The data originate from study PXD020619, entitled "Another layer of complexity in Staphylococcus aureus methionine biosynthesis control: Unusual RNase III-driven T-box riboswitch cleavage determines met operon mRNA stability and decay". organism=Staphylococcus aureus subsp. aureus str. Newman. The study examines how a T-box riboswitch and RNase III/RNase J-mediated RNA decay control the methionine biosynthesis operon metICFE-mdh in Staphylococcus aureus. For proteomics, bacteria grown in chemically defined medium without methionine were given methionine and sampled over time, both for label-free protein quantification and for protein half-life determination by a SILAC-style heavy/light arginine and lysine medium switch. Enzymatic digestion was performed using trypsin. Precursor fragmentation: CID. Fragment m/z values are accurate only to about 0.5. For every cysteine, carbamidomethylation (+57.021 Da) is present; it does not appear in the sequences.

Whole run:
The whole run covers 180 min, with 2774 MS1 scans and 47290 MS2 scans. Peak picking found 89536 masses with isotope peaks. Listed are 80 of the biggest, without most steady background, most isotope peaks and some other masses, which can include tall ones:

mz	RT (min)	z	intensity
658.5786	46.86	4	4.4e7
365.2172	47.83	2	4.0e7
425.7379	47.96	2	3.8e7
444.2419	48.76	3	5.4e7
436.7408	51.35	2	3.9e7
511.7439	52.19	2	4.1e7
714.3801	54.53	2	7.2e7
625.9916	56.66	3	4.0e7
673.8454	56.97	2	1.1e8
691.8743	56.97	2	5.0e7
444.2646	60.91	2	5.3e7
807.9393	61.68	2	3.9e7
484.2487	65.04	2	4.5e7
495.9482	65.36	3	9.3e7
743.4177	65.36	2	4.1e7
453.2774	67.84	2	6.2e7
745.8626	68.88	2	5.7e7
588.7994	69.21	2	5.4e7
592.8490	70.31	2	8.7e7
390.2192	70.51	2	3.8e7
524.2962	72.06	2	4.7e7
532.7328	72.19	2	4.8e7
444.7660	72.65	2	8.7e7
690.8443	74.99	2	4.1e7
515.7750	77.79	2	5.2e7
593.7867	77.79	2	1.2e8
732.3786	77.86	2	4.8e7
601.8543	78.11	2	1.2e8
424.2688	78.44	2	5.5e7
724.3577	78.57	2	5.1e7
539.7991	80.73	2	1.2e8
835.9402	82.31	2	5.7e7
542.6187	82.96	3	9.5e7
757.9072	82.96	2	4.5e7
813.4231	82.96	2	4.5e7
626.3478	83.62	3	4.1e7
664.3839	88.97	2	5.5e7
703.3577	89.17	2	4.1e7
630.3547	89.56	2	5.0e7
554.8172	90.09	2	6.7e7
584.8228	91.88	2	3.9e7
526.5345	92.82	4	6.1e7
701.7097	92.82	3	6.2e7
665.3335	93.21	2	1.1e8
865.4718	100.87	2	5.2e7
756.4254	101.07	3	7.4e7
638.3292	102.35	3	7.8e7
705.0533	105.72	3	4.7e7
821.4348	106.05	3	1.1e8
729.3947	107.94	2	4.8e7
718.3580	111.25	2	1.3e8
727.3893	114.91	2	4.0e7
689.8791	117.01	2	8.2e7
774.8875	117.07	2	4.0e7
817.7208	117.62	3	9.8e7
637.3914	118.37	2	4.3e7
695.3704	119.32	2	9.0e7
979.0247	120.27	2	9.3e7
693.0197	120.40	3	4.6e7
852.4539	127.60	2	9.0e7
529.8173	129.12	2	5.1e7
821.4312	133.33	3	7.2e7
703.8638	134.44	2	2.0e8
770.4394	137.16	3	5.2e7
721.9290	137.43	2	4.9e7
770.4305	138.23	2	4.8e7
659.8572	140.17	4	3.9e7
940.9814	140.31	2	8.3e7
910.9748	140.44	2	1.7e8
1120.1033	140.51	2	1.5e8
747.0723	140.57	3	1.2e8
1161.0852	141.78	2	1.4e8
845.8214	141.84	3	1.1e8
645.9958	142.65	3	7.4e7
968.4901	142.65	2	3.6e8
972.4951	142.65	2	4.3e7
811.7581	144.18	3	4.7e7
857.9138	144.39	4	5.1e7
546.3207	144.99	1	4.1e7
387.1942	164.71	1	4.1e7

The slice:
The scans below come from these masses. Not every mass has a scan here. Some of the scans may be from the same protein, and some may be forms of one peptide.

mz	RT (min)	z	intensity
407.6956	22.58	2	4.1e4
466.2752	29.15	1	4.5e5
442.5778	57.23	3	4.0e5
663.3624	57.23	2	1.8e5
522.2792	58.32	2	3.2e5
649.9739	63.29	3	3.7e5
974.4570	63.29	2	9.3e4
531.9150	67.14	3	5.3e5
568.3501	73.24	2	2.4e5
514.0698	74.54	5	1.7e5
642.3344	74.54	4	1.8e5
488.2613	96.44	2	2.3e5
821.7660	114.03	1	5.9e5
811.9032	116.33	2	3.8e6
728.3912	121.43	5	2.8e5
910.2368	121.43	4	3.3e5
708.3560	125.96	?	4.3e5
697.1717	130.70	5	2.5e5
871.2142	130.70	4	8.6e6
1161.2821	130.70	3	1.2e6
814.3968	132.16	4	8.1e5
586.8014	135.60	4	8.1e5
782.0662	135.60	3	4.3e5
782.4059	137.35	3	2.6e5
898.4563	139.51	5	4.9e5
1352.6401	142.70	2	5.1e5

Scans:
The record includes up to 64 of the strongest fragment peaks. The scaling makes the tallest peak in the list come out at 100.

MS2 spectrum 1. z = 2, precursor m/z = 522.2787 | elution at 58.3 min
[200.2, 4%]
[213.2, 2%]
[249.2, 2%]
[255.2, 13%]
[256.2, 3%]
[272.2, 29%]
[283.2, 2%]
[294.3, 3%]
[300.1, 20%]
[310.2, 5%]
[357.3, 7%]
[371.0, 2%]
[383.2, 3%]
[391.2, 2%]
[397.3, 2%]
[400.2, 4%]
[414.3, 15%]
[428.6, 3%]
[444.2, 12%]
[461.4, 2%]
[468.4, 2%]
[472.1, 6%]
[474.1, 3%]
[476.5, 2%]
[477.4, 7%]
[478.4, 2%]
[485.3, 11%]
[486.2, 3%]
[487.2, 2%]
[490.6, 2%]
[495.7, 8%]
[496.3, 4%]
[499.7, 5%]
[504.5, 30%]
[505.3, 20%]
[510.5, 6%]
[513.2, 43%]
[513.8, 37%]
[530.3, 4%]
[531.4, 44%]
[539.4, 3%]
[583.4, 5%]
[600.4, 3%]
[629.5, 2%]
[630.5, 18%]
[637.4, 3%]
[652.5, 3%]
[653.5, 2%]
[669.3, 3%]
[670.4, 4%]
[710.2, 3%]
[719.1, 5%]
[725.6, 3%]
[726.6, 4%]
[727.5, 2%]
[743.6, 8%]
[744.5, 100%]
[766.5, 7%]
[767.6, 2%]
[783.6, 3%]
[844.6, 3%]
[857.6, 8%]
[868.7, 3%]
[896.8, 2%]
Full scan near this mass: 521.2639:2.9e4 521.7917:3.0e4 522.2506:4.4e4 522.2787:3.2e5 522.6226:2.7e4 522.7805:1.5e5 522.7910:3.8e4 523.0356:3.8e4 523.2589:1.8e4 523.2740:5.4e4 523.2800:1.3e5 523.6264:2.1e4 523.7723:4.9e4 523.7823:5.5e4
Peak annotations: 357.3 is y_3 +TAR(+10.01), 444.2 is y_4 +S, 531.4 is y_5 +S, 630.5 is y_6 +V, 744.5 is y_7 +N, 857.6 is y_8 +L, 300.1 is b_2 +WL, 414.3 is b_3 +N, 600.4 is b_5 +VS, 397.3 is b_3-NH3, 496.3 is b_4-NH3, 583.4 is b_5-NH3, 670.4 is b_6-NH3, 272.2 is a_2, 485.3 is a_4, 513.2 is precursor-H2O(2+)
Peptide matches:
- WLNVSSTAR(+10.01) (high, 99%)
Protein: Probable cysteine desulfurase (csd, P63518)

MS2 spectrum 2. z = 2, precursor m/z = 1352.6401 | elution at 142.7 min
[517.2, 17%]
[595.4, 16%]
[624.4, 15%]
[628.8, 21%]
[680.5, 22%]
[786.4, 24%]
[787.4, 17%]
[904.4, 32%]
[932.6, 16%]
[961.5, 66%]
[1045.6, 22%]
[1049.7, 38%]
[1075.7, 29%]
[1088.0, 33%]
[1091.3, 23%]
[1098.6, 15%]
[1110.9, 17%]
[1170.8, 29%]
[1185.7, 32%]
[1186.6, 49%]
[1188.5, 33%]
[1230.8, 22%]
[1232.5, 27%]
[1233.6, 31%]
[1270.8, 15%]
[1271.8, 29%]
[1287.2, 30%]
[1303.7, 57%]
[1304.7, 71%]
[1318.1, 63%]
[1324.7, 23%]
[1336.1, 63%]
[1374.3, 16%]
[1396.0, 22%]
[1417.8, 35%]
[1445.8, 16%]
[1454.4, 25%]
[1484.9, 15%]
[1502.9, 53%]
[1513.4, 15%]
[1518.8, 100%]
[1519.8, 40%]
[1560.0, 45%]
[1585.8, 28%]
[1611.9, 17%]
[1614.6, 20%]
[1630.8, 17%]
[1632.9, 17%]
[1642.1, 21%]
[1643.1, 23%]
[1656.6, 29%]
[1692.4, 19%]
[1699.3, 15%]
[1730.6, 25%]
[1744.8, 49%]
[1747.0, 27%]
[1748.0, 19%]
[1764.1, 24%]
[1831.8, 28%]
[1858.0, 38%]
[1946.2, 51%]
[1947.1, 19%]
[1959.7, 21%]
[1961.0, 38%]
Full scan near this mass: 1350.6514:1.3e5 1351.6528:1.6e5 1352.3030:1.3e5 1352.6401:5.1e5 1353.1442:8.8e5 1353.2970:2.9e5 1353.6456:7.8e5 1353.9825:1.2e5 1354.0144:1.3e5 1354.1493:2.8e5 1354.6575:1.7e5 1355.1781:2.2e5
Peak annotations: 517.2 is y_4, 961.5 is y_8, 1075.7 is y_9 +N, 1188.5 is y_10 +L, 1303.7 is y_11 +D, 1417.8 is y_12 +N, 1518.8 is y_13 +T, 1747.0 is y_15 +DI, 1088.0 is y_19(2+), 1186.6 is b_11, 1858.0 is y_16-NH3, 1611.9 is b_15-H2O, 1045.6 is a_10, 1519.8 is y_13 13C, 1748.0 is y_15 13C
Peptide matches:
- NAIMTDIAQDITNDLNSEDIENVR (fairly high, 90%)
Protein: HTH-type transcriptional regulator TcaR (tcaR, A6QJJ8)

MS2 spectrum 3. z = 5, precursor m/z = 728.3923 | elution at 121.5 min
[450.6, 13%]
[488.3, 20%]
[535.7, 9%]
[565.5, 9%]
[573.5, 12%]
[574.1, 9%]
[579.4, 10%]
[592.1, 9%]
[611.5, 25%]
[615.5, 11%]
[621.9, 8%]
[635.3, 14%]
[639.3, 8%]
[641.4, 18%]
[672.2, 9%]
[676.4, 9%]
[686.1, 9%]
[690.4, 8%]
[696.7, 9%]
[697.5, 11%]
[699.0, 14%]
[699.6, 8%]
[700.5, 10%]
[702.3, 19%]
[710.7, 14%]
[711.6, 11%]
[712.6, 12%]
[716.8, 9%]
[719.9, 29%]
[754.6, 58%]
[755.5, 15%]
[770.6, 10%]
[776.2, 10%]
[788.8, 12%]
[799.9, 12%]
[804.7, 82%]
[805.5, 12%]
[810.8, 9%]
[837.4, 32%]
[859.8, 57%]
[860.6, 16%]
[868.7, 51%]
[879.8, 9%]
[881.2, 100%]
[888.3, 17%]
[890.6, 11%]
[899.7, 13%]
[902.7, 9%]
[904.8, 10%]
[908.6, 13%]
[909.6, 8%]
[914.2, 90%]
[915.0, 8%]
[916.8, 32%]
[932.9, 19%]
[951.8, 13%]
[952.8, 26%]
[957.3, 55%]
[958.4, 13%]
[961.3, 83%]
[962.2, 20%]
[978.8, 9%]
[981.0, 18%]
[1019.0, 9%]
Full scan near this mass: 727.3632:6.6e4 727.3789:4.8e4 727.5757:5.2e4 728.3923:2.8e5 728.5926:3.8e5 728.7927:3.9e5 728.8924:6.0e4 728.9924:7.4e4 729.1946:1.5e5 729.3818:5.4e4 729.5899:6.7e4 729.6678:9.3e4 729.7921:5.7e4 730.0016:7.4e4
Peak annotations: 804.7 is y_15(2+), 868.7 is y_16(2+) +Q, 961.3 is y_19(2+) +GGA, 837.4 is y_24(3+), 914.2 is y_26(3+) +VM, 488.3 is b_4, 565.5 is b_10(2+), 754.6 is b_13(2+) +IHQ, 859.8 is b_15(2+) +PL, 916.8 is b_17(2+) +GG
Peptide matches:
- RFALPNAEVMIHQPLGGAQGQATEIEIAANHILK (high, 99%)
Protein: ATP-dependent Clp protease proteolytic subunit (clpP, A6QF76)

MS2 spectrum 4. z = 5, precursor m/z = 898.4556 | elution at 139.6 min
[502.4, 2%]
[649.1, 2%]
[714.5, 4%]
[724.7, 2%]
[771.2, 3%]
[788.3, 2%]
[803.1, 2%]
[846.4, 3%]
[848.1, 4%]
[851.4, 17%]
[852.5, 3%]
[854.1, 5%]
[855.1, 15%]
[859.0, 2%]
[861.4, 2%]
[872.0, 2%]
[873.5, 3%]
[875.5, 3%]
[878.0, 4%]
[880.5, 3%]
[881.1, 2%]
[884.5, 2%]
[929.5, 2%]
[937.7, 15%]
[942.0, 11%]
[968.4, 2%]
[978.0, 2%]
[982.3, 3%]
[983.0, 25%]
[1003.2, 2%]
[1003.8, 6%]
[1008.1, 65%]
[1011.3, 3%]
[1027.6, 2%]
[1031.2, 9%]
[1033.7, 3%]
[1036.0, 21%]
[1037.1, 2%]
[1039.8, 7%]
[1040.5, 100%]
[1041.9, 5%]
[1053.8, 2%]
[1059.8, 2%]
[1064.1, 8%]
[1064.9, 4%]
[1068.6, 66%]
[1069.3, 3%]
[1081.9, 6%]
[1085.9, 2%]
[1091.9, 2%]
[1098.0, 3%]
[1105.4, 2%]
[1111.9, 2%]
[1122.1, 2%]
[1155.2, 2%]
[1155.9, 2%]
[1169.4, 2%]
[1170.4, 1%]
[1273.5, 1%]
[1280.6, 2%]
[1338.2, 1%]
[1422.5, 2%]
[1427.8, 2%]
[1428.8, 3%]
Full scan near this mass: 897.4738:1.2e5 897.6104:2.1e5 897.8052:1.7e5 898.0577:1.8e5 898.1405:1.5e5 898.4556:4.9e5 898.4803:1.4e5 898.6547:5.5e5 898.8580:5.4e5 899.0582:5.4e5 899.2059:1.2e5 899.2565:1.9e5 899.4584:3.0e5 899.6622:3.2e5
Peak annotations: 875.5 is y_8, 1427.8 is y_13, 714.5 is y_13(2+), 1428.8 is y_13 13C
Peptide matches:
- AFIETYQQQHPDDEVKHIDLFETYIPVIDKDVLTGWGK (fairly high, 90%)
Protein: FMN-dependent NADH:quinone oxidoreductase (azoR, Q99X11)

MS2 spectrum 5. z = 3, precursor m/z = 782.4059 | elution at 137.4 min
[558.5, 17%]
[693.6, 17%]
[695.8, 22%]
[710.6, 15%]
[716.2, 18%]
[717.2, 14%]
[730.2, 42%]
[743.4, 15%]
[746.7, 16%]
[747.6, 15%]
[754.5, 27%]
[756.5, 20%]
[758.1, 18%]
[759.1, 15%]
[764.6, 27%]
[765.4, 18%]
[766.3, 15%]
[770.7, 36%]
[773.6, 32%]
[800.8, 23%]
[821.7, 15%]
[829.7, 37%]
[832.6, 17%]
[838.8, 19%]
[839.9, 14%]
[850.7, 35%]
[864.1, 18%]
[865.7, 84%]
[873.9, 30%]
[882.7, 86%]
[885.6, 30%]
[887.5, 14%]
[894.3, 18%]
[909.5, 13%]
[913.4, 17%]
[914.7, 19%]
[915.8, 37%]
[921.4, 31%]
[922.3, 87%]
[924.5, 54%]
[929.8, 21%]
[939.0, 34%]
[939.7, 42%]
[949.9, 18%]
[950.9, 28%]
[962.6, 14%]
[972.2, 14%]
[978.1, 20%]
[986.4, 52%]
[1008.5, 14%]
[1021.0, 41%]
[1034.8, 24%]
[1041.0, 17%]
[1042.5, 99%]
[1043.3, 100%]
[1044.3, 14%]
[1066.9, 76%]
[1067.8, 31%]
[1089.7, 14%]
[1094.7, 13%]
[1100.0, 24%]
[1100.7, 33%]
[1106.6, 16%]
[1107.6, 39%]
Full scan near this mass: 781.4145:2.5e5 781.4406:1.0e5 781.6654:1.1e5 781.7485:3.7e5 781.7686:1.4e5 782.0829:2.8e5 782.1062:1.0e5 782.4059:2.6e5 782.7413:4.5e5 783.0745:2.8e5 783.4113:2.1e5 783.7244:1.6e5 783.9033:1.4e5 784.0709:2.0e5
Peak annotations: 558.5 is y_5, 914.7 is y_8 +DQL, 693.6 is y_12(2+), 800.8 is y_14(2+) +NT, 882.7 is y_15(2+) +Y, 939.0 is y_16(2+) +I, 1021.0 is y_17(2+) +Y, 1100.0 is b_19(2+)
Peptide matches:
- ASFYIYNTKEDVDQLINALK (high, 99%)
Protein: a variant or close relative of Probable cysteine desulfurase (csd, P63518)

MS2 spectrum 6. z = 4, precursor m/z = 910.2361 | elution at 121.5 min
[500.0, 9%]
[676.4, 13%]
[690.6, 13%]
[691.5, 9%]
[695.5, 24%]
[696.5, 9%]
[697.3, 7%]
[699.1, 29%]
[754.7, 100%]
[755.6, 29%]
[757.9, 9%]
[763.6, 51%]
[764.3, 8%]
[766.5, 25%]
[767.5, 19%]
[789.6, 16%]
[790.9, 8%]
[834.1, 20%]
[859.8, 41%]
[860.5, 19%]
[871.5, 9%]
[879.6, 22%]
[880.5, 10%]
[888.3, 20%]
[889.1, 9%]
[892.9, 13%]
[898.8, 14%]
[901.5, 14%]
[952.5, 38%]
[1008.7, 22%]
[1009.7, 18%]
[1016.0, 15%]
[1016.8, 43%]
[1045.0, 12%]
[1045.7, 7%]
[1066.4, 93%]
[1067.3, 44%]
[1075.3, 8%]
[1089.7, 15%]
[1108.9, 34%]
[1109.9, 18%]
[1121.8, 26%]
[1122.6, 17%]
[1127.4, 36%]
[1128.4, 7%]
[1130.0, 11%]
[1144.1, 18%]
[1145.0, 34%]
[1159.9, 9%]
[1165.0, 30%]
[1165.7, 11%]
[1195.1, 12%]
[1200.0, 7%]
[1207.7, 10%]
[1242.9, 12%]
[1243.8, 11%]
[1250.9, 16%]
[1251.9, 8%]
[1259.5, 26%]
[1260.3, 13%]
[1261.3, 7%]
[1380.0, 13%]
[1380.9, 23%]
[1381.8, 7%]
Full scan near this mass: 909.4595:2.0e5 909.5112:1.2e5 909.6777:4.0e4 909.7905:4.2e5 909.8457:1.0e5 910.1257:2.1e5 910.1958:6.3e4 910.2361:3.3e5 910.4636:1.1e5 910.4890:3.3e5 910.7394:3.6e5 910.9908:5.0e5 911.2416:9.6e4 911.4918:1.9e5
Peak annotations: 695.5 is y_6, 766.5 is y_7 +A, 879.6 is y_8 +I, 1008.7 is y_9 +E, 1121.8 is y_10 +I, 1066.4 is y_21(2+), 500.0 is b_9(2+), 1242.9 is b_11 +MI, 690.6 is b_12(2+) +H, 754.7 is b_13(2+) +Q, 859.8 is b_15(2+) +PL, 888.3 is b_16(2+) +G, 1108.9 is b_21(2+), 1144.1 is b_22(2+) +A, 763.6 is b_22(3+), 1259.5 is b_24(2+) +TE, 1250.9 is y_11 or b_24-NH3(2+), 696.5 is y_6 13C, 880.5 is y_8 13C, 1009.7 is y_9 13C, 1243.8 is b_11 13C
Peptide matches:
- RFALPNAEVMIHQPLGGAQGQATEIEIAANHILK (high, 99%)
Protein: ATP-dependent Clp protease proteolytic subunit (clpP, A6QF76)

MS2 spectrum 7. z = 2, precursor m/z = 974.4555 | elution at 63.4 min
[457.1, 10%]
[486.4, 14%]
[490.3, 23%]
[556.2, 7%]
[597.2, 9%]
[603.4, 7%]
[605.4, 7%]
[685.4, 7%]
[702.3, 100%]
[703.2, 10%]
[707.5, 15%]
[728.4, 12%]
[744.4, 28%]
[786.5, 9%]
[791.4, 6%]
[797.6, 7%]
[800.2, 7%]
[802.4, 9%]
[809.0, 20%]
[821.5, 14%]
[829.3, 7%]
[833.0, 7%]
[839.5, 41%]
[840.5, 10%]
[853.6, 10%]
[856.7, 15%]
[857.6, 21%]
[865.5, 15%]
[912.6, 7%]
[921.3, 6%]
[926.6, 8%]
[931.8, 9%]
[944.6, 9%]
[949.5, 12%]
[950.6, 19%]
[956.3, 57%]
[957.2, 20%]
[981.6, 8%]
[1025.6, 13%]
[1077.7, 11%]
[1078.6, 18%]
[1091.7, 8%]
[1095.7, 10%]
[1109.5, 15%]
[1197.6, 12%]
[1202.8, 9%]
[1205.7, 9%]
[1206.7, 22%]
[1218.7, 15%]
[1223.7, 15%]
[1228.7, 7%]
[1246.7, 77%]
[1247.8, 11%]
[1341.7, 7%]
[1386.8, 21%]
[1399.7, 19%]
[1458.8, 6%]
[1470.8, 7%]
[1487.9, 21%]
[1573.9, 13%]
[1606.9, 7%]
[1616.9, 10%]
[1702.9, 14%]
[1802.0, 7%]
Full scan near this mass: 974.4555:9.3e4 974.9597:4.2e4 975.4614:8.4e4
Peak annotations: 490.3 is y_4, 605.4 is y_5 +D, 702.3 is y_6 +P, 839.5 is y_7 +H, 1095.7 is y_9 +QQ, 1223.7 is y_10 +Q, 1386.8 is y_11 +Y, 1487.9 is y_12 +T, 744.4 is y_12(2+), 1616.9 is y_13 +E, 809.0 is y_13(2+), 865.5 is y_14(2+) +I, 853.6 is b_7, 981.6 is b_8 +Q, 1109.5 is b_9 +Q, 1246.7 is b_10 +H, 1458.8 is b_12 +PD, 1573.9 is b_13 +D, 1702.9 is b_14 +E, 1802.0 is b_15 +V, 685.4 is y_6-NH3, 821.5 is y_7-H2O, 949.5 is y_8-H2O, 950.6 is y_8-NH3, 1077.7 is y_9-H2O, 1078.6 is y_9-NH3, 1205.7 is y_10-H2O, 1206.7 is y_10-NH3, 603.4 is y_10-H2O(2+), 1470.8 is y_12-NH3, 856.7 is y_14-H2O(2+), 707.5 is b_6-H2O, 1091.7 is b_9-H2O, 1228.7 is b_10-H2O, 1218.7 is a_10, 703.2 is y_6 13C, 840.5 is y_7 13C, 1247.8 is b_10 13C
Peptide matches:
- AFIETYQQQHPDDEVK (high, 99%)
Protein: FMN-dependent NADH:quinone oxidoreductase (azoR, Q99X11)

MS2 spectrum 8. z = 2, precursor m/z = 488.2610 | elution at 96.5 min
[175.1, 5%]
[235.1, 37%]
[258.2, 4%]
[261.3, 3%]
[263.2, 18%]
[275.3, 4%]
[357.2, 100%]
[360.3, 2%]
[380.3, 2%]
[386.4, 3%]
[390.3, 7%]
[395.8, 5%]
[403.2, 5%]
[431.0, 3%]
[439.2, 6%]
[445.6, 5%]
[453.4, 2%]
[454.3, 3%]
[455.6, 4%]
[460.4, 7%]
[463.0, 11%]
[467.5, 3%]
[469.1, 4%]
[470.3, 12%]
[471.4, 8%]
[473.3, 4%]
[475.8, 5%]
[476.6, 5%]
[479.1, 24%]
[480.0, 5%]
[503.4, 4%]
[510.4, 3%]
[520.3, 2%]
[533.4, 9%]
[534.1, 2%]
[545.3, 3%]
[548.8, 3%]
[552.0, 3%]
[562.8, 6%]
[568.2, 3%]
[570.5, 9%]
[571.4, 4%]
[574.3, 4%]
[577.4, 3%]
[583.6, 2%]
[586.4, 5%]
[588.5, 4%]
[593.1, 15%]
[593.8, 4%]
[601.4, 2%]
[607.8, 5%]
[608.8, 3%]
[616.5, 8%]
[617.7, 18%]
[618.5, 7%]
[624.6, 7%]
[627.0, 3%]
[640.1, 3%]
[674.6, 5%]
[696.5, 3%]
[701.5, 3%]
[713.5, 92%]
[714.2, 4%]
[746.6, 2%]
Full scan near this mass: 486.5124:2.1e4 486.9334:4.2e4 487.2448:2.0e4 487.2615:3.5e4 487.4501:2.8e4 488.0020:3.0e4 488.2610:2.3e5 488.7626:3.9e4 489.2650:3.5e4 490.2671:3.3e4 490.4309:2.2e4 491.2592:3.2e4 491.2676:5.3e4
Peak annotations: 275.3 is y_2 +QK, 390.3 is y_3 +D, 503.4 is y_4 +L, 616.5 is y_5 +I, 713.5 is y_6 +P, 357.2 is y_6(2+), 263.2 is b_2 +DF, 360.3 is b_3 +P, 473.3 is b_4 +I, 586.4 is b_5 +L, 258.2 is y_2-NH3, 235.1 is a_2, 479.1 is precursor-H2O(2+)
Peptide matches:
- DFPILDQK (high, 99%)
Protein: Probable cysteine desulfurase (csd, P63518)

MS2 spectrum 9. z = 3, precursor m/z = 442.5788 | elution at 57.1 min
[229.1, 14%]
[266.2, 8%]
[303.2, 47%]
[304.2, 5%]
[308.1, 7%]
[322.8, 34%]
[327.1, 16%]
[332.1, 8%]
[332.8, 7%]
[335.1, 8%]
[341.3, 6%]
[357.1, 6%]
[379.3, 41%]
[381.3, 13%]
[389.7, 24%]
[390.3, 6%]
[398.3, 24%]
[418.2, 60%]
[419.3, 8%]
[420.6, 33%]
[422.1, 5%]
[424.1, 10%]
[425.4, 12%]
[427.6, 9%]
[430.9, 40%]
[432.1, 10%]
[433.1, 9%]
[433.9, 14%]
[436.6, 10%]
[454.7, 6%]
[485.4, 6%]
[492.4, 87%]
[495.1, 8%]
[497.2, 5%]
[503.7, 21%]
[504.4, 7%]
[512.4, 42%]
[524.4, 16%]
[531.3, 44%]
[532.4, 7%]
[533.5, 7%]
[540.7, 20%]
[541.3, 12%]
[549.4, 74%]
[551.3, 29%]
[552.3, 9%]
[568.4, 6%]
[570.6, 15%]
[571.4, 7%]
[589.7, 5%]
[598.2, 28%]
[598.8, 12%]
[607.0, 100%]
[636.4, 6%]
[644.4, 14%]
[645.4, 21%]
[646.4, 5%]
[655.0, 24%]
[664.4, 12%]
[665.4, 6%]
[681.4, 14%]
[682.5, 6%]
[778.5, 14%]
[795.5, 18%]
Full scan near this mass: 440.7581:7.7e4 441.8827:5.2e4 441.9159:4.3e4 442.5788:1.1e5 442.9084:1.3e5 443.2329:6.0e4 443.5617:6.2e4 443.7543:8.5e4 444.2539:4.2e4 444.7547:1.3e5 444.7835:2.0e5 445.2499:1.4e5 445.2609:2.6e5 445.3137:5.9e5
Peak annotations: 303.2 is y_2 +QR, 418.2 is y_3 +D, 531.3 is y_4 +I, 266.2 is y_4(2+), 645.4 is y_5 +N, 485.4 is y_8(2+) +PNL, 549.4 is y_9(2+) +K, 607.0 is y_10(2+) +D, 229.1 is b_2 +LD, 357.1 is b_3 +K, 568.4 is b_5 +PN, 681.4 is b_6 +L, 341.3 is b_6(2+), 795.5 is b_7 +N, 398.3 is b_7(2+), 512.4 is b_9(2+) +ID, 419.3 is y_3 13C, 532.4 is y_4 13C, 646.4 is y_5 13C, 682.5 is b_6 13C
Peptide matches:
- LDKPNLNIDQR (high, 99%)
Protein: HTH-type transcriptional regulator TcaR (tcaR, A6QJJ8)

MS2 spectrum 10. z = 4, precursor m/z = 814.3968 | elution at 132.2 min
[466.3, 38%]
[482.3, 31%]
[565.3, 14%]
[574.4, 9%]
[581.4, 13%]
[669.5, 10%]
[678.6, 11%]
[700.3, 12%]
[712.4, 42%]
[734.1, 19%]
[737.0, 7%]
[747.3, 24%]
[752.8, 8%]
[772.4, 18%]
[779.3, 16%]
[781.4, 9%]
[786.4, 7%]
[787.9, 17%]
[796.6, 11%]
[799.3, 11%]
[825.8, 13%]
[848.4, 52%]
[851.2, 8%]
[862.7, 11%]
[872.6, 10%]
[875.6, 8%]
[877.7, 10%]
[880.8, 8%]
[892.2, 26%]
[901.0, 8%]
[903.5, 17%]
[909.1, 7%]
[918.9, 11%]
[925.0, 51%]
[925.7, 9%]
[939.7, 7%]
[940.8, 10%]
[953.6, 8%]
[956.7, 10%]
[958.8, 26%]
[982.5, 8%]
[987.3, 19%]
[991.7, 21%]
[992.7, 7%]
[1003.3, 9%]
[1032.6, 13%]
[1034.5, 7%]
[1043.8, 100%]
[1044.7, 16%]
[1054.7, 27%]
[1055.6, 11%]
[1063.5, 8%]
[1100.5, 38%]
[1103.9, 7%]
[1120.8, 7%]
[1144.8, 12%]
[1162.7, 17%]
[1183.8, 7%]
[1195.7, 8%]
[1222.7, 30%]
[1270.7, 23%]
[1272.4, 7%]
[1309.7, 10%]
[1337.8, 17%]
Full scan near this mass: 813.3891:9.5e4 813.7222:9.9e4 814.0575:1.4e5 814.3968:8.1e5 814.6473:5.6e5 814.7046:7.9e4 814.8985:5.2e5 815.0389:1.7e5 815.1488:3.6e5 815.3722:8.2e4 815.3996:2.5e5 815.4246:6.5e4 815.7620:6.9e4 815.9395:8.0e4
Peak annotations: 482.3 is y_4, 581.4 is y_5 +V, 712.4 is y_6 +M, 877.7 is b_15(2+), 1043.8 is b_18(2+) +YGL, 1100.5 is b_19(2+) +I, 1222.7 is b_21(2+) +DE, 1272.4 is b_22(2+) +V, 848.4 is b_22(3+), 1337.8 is b_23(2+) +M, 987.3 is b_8 or b_17(2+)
Peptide matches:
- DTDR(+10.01)DNFLTAEEAK(+8.01)EYGLIDEVMVPETK(+8.01) (fairly high, 90%)
Protein: ATP-dependent Clp protease proteolytic subunit (clpP, A6QF76)

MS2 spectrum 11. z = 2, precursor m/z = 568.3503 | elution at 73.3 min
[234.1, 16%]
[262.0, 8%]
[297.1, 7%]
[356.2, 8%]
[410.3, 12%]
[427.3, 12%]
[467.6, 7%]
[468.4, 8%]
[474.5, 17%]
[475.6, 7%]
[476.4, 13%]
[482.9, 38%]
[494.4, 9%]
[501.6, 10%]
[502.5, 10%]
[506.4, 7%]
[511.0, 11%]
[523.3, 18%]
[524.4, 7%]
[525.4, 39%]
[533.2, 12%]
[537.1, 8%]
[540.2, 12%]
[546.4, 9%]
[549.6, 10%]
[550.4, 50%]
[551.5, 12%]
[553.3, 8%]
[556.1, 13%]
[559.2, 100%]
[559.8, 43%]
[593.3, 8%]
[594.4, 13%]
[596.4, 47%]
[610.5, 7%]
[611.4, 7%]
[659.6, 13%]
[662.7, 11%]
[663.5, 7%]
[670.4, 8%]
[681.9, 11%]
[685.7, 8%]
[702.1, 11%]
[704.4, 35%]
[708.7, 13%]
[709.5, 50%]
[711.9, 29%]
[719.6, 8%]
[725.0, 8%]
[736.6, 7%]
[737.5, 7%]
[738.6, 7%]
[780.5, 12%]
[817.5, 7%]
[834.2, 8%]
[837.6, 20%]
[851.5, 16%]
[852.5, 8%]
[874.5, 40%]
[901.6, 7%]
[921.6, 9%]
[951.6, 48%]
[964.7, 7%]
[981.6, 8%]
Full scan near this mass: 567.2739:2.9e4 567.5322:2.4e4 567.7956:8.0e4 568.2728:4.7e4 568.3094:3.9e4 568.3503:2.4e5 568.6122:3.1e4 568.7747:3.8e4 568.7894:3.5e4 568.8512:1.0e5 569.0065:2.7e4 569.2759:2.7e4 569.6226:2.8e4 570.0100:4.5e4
Peak annotations: none made
Peptide matches: unknown

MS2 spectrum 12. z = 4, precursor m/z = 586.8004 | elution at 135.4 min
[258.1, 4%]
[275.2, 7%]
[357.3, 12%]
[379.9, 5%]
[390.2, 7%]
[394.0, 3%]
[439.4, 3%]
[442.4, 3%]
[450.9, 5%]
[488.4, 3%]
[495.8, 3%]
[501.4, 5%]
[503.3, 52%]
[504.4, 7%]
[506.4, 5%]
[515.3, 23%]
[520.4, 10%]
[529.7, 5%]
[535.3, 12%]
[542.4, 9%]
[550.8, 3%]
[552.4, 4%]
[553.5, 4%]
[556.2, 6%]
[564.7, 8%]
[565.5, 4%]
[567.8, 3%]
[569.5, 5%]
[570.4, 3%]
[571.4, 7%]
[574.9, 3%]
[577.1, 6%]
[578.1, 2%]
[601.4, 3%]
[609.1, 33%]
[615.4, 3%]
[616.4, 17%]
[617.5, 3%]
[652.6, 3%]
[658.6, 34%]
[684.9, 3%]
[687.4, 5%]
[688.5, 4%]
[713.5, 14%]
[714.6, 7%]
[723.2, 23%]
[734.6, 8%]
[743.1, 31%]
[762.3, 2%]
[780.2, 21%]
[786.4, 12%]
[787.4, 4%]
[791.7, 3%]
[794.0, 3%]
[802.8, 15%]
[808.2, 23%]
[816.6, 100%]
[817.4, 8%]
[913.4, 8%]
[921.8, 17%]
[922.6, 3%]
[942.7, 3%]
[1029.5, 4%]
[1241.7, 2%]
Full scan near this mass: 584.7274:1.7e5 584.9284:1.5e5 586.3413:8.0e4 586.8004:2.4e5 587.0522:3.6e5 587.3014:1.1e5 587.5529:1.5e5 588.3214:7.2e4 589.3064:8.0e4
Compared with scan 8, this peptide measures about 1368.67 Da heavier. Recurring here: that scan's y_2, y_3, y_4, y_5, y_6 and y_6(2+).
Peak annotations: 275.2 is y_2 +QK, 390.2 is y_3 +D, 503.3 is y_4 +L, 616.4 is y_5 +I, 713.5 is y_6 +P, 357.3 is y_6(2+), 488.4 is y_8(2+) +DF, 552.4 is y_9(2+) +K, 609.1 is y_10(2+) +I, 658.6 is y_11(2+) +V, 723.2 is y_12(2+) +E, 780.2 is y_13(2+) +N, 520.4 is y_13(3+), 687.4 is b_6, 786.4 is b_7 +V, 450.9 is b_8(2+) +N, 1029.5 is b_9 +E, 515.3 is b_9(2+), 564.7 is b_10(2+) +V, 1241.7 is b_11 +I, 743.1 is b_13(2+) +KD, 816.6 is b_14(2+) +F, 921.8 is b_16(2+) +PI, 504.4 is y_4 13C, 617.5 is y_5 13C, 714.6 is y_6 13C, 787.4 is b_7 13C
Peptide matches:
- AEHSFDVNEVIKDFPILDQK (high, 99%)
Protein: Probable cysteine desulfurase (csd, P63518)

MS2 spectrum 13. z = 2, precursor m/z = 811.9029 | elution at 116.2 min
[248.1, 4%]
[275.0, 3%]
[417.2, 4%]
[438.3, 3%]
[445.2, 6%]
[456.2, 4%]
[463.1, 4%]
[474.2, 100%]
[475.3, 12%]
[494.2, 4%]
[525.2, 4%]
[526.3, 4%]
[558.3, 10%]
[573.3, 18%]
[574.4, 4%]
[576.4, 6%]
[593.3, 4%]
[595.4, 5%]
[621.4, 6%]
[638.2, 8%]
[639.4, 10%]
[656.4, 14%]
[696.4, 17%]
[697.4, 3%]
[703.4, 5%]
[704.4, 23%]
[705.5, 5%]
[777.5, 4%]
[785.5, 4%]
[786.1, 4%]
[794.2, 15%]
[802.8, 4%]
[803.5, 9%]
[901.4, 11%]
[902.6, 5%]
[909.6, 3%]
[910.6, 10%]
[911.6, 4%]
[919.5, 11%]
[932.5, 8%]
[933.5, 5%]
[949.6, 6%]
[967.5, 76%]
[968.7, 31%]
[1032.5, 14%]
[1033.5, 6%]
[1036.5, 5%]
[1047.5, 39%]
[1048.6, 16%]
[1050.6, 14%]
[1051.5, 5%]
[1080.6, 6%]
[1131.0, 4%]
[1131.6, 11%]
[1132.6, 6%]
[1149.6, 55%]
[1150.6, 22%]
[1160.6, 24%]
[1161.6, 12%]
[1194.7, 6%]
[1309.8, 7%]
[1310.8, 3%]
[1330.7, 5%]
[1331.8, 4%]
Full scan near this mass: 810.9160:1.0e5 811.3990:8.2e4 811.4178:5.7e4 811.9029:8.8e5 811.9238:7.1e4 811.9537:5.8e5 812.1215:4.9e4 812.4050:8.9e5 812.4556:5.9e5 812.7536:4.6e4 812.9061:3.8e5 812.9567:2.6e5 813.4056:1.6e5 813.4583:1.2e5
Peak annotations: 248.1 is y_2 +TK, 474.2 is y_4 +PE, 573.3 is y_5 +V, 704.4 is y_6 +M, 803.5 is y_7 +V, 932.5 is y_8 +E, 1047.5 is y_9 +D, 1160.6 is y_10 +I, 1330.7 is y_12 +GL, 463.1 is b_4, 576.4 is b_5 +I, 919.5 is b_8 +DEV, 1050.6 is b_9 +M, 1149.6 is b_10 +V, 456.2 is y_4-H2O, 785.5 is y_7-H2O, 445.2 is b_4-H2O, 558.3 is b_5-H2O, 901.4 is b_8-H2O, 1032.5 is b_9-H2O, 1131.6 is b_10-H2O, 475.3 is y_4 13C, 574.4 is y_5 13C, 705.5 is y_6 13C, 902.6 is b_8-H2O 13C, 933.5 is y_8 13C, 1033.5 is b_9-H2O 13C, 1048.6 is y_9 13C, 1051.5 is b_9 13C, 1150.6 is b_10 13C, 1161.6 is y_10 13C, 1331.8 is y_12 13C
Peptide matches:
- EYGLIDEVMVPETK (high, 99%)
Protein: ATP-dependent Clp protease proteolytic subunit (clpP, A6QF76)

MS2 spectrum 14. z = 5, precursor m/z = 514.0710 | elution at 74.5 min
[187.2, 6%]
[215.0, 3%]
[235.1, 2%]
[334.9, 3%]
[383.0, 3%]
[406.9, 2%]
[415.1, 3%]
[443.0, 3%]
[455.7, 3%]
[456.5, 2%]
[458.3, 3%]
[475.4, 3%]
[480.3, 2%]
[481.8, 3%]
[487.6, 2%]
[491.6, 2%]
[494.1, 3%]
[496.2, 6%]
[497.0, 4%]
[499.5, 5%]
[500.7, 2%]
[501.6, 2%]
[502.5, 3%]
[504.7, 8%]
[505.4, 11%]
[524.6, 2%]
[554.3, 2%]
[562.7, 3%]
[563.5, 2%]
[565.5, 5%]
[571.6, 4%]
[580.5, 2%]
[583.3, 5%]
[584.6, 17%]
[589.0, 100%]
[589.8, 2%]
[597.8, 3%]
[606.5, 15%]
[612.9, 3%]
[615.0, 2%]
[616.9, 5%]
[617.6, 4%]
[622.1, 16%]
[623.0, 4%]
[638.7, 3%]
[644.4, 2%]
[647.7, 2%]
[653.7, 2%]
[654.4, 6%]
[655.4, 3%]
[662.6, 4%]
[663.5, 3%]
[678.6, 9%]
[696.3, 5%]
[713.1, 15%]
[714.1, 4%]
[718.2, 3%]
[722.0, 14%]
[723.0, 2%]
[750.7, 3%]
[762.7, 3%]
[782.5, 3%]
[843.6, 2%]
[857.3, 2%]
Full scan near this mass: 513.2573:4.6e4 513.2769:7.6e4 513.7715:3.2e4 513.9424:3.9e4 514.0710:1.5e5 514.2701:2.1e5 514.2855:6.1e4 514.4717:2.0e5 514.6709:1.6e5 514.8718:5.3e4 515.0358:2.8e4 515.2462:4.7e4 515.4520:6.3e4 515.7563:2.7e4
Peak annotations: 583.3 is y_5, 654.4 is y_6 +A, 782.5 is y_7 +Q, 606.5 is y_12(2+), 215.0 is b_2 +TI, 622.1 is b_12(2+), 678.6 is b_13(2+) +I, 722.0 is b_14(2+) +S, 713.1 is b_14-H2O(2+), 187.2 is a_2, 655.4 is y_6 13C
Peptide matches:
- TIAEIAHQHGAIISVDGAQAAPHMK (high, 99%)
Protein: Probable cysteine desulfurase (csd, P63518)

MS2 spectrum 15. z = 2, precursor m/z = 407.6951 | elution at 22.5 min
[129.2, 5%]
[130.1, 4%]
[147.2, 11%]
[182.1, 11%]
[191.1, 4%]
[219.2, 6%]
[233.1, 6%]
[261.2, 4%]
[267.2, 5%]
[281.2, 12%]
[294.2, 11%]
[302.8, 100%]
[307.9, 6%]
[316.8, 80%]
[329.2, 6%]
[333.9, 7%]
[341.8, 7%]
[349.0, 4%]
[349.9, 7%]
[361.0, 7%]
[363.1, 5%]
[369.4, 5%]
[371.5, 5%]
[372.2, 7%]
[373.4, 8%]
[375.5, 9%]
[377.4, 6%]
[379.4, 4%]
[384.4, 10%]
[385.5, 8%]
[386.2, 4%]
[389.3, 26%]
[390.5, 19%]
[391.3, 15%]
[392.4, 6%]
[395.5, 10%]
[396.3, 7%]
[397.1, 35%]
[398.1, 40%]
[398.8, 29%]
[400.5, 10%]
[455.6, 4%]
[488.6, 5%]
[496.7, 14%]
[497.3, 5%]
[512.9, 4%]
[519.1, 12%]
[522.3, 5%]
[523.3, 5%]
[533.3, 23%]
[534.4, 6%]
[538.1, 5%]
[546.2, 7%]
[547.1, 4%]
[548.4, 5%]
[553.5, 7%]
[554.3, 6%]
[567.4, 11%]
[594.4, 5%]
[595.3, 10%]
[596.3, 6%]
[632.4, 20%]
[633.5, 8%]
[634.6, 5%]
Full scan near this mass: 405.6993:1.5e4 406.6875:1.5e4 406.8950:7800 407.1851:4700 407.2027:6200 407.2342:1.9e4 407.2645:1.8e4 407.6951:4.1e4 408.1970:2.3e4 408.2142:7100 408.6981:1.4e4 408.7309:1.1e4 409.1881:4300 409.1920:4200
Peak annotations: none made
Peptide matches: unassigned

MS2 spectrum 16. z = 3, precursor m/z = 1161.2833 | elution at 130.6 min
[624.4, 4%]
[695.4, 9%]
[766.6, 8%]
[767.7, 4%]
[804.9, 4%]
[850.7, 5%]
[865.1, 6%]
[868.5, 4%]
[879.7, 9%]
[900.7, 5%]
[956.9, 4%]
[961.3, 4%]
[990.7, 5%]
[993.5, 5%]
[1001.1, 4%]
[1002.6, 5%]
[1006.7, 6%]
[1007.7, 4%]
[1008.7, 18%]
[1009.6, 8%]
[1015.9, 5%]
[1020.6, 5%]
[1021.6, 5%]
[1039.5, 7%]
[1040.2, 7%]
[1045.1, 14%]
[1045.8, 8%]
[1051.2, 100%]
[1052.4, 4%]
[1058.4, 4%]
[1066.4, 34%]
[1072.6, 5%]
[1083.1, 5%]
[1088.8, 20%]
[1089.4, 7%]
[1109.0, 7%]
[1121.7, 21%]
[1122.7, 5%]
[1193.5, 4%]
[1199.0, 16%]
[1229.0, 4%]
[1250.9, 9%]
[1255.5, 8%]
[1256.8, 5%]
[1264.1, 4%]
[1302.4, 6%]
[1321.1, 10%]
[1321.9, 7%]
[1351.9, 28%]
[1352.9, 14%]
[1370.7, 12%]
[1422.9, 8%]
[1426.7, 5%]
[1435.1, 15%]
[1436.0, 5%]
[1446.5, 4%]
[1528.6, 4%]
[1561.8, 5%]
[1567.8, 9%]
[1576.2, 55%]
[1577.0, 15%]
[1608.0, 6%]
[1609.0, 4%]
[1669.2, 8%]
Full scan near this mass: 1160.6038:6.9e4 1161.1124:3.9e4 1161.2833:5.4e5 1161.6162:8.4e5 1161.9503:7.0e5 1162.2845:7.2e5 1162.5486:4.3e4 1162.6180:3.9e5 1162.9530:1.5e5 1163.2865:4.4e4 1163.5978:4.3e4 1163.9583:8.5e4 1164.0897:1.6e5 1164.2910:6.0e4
Compared with scan 6, this peptide measures about 156.09 Da lighter. Recurring here: that scan's y_6, y_7, y_8, y_9 and y_10.
Peak annotations: 624.4 is y_5, 695.4 is y_6 +A, 766.6 is y_7 +A, 879.7 is y_8 +I, 1008.7 is y_9 +E, 1121.7 is y_10 +I, 1250.9 is y_11 +E, 1351.9 is y_12 +T, 1422.9 is y_13 +A, 1608.0 is y_15 +GQ, 868.5 is y_16(2+) +Q, 961.3 is y_19(2+) +GGA, 1199.0 is y_23(2+), 1255.5 is y_24(2+) +I, 1321.1 is y_25(2+) +M, 1370.7 is y_26(2+) +V, 1435.1 is y_27(2+) +E, 1576.2 is y_30(2+) +PNA, 1051.2 is y_30(3+), 1088.8 is y_31(3+) +L, 1561.8 is b_14, 1302.4 is b_25(2+), 990.7 is y_9-H2O, 865.1 is b_17-H2O(2+), 1066.4 is y_21(2+) or b_21(2+), 767.7 is y_7 13C, 1009.6 is y_9 13C, 1122.7 is y_10 13C, 1352.9 is y_12 13C, 1609.0 is y_15 13C
Peptide matches:
- FALPNAEVMIHQPLGGAQGQATEIEIAANHILK (high, 99%)
Protein: ATP-dependent Clp protease proteolytic subunit (clpP, A6QF76)

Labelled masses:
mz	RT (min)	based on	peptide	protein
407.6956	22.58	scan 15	unknown	-
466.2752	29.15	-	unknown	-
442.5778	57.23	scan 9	LDKPNLNIDQR	tcaR
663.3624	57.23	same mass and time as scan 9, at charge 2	LDKPNLNIDQR	tcaR
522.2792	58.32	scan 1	WLNVSSTAR(+10.01)	csd
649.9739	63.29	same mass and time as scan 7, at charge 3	AFIETYQQQHPDDEVK	azoR
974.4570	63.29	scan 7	AFIETYQQQHPDDEVK	azoR
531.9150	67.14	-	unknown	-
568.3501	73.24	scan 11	unknown	-
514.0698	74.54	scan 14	TIAEIAHQHGAIISVDGAQAAPHMK	csd
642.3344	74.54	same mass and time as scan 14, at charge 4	TIAEIAHQHGAIISVDGAQAAPHMK	csd
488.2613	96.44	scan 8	DFPILDQK	csd
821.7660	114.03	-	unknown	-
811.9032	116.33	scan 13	EYGLIDEVMVPETK	clpP
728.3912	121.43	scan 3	RFALPNAEVMIHQPLGGAQGQATEIEIAANHILK	clpP
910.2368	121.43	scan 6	RFALPNAEVMIHQPLGGAQGQATEIEIAANHILK	clpP
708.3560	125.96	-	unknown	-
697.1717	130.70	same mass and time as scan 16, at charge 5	FALPNAEVMIHQPLGGAQGQATEIEIAANHILK	clpP
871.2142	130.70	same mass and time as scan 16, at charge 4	FALPNAEVMIHQPLGGAQGQATEIEIAANHILK	clpP
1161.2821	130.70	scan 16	FALPNAEVMIHQPLGGAQGQATEIEIAANHILK	clpP
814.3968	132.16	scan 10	DTDR(+10.01)DNFLTAEEAK(+8.01)EYGLIDEVMVPETK(+8.01)	clpP
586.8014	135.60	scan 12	AEHSFDVNEVIKDFPILDQK	csd
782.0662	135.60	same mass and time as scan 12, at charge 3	AEHSFDVNEVIKDFPILDQK	csd
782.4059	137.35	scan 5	ASFYIYNTKEDVDQLINALK	a variant or close relative of csd
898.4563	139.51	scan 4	AFIETYQQQHPDDEVKHIDLFETYIPVIDKDVLTGWGK	azoR
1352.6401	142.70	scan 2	NAIMTDIAQDITNDLNSEDIENVR	tcaR

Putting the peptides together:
- Scans 1, 5, 8, 12 and 14: 5 peptides of Probable cysteine desulfurase (csd, P63518) or of its close relatives.
- Scans 2 and 9: 2 peptides of HTH-type transcriptional regulator TcaR (tcaR, A6QJJ8). These scans cover residues 83-93 and 111-134 of its 151 residues.
- Scans 3, 6, 10, 13 and 16: 4 peptides of ATP-dependent Clp protease proteolytic subunit (clpP, A6QF76). These scans cover residues 112-145 and 168-195 of its 195 residues.
- Scans 4 and 7: 2 peptides of FMN-dependent NADH:quinone oxidoreductase (azoR, Q99X11). These scans cover residues 25-62 of its 208 residues.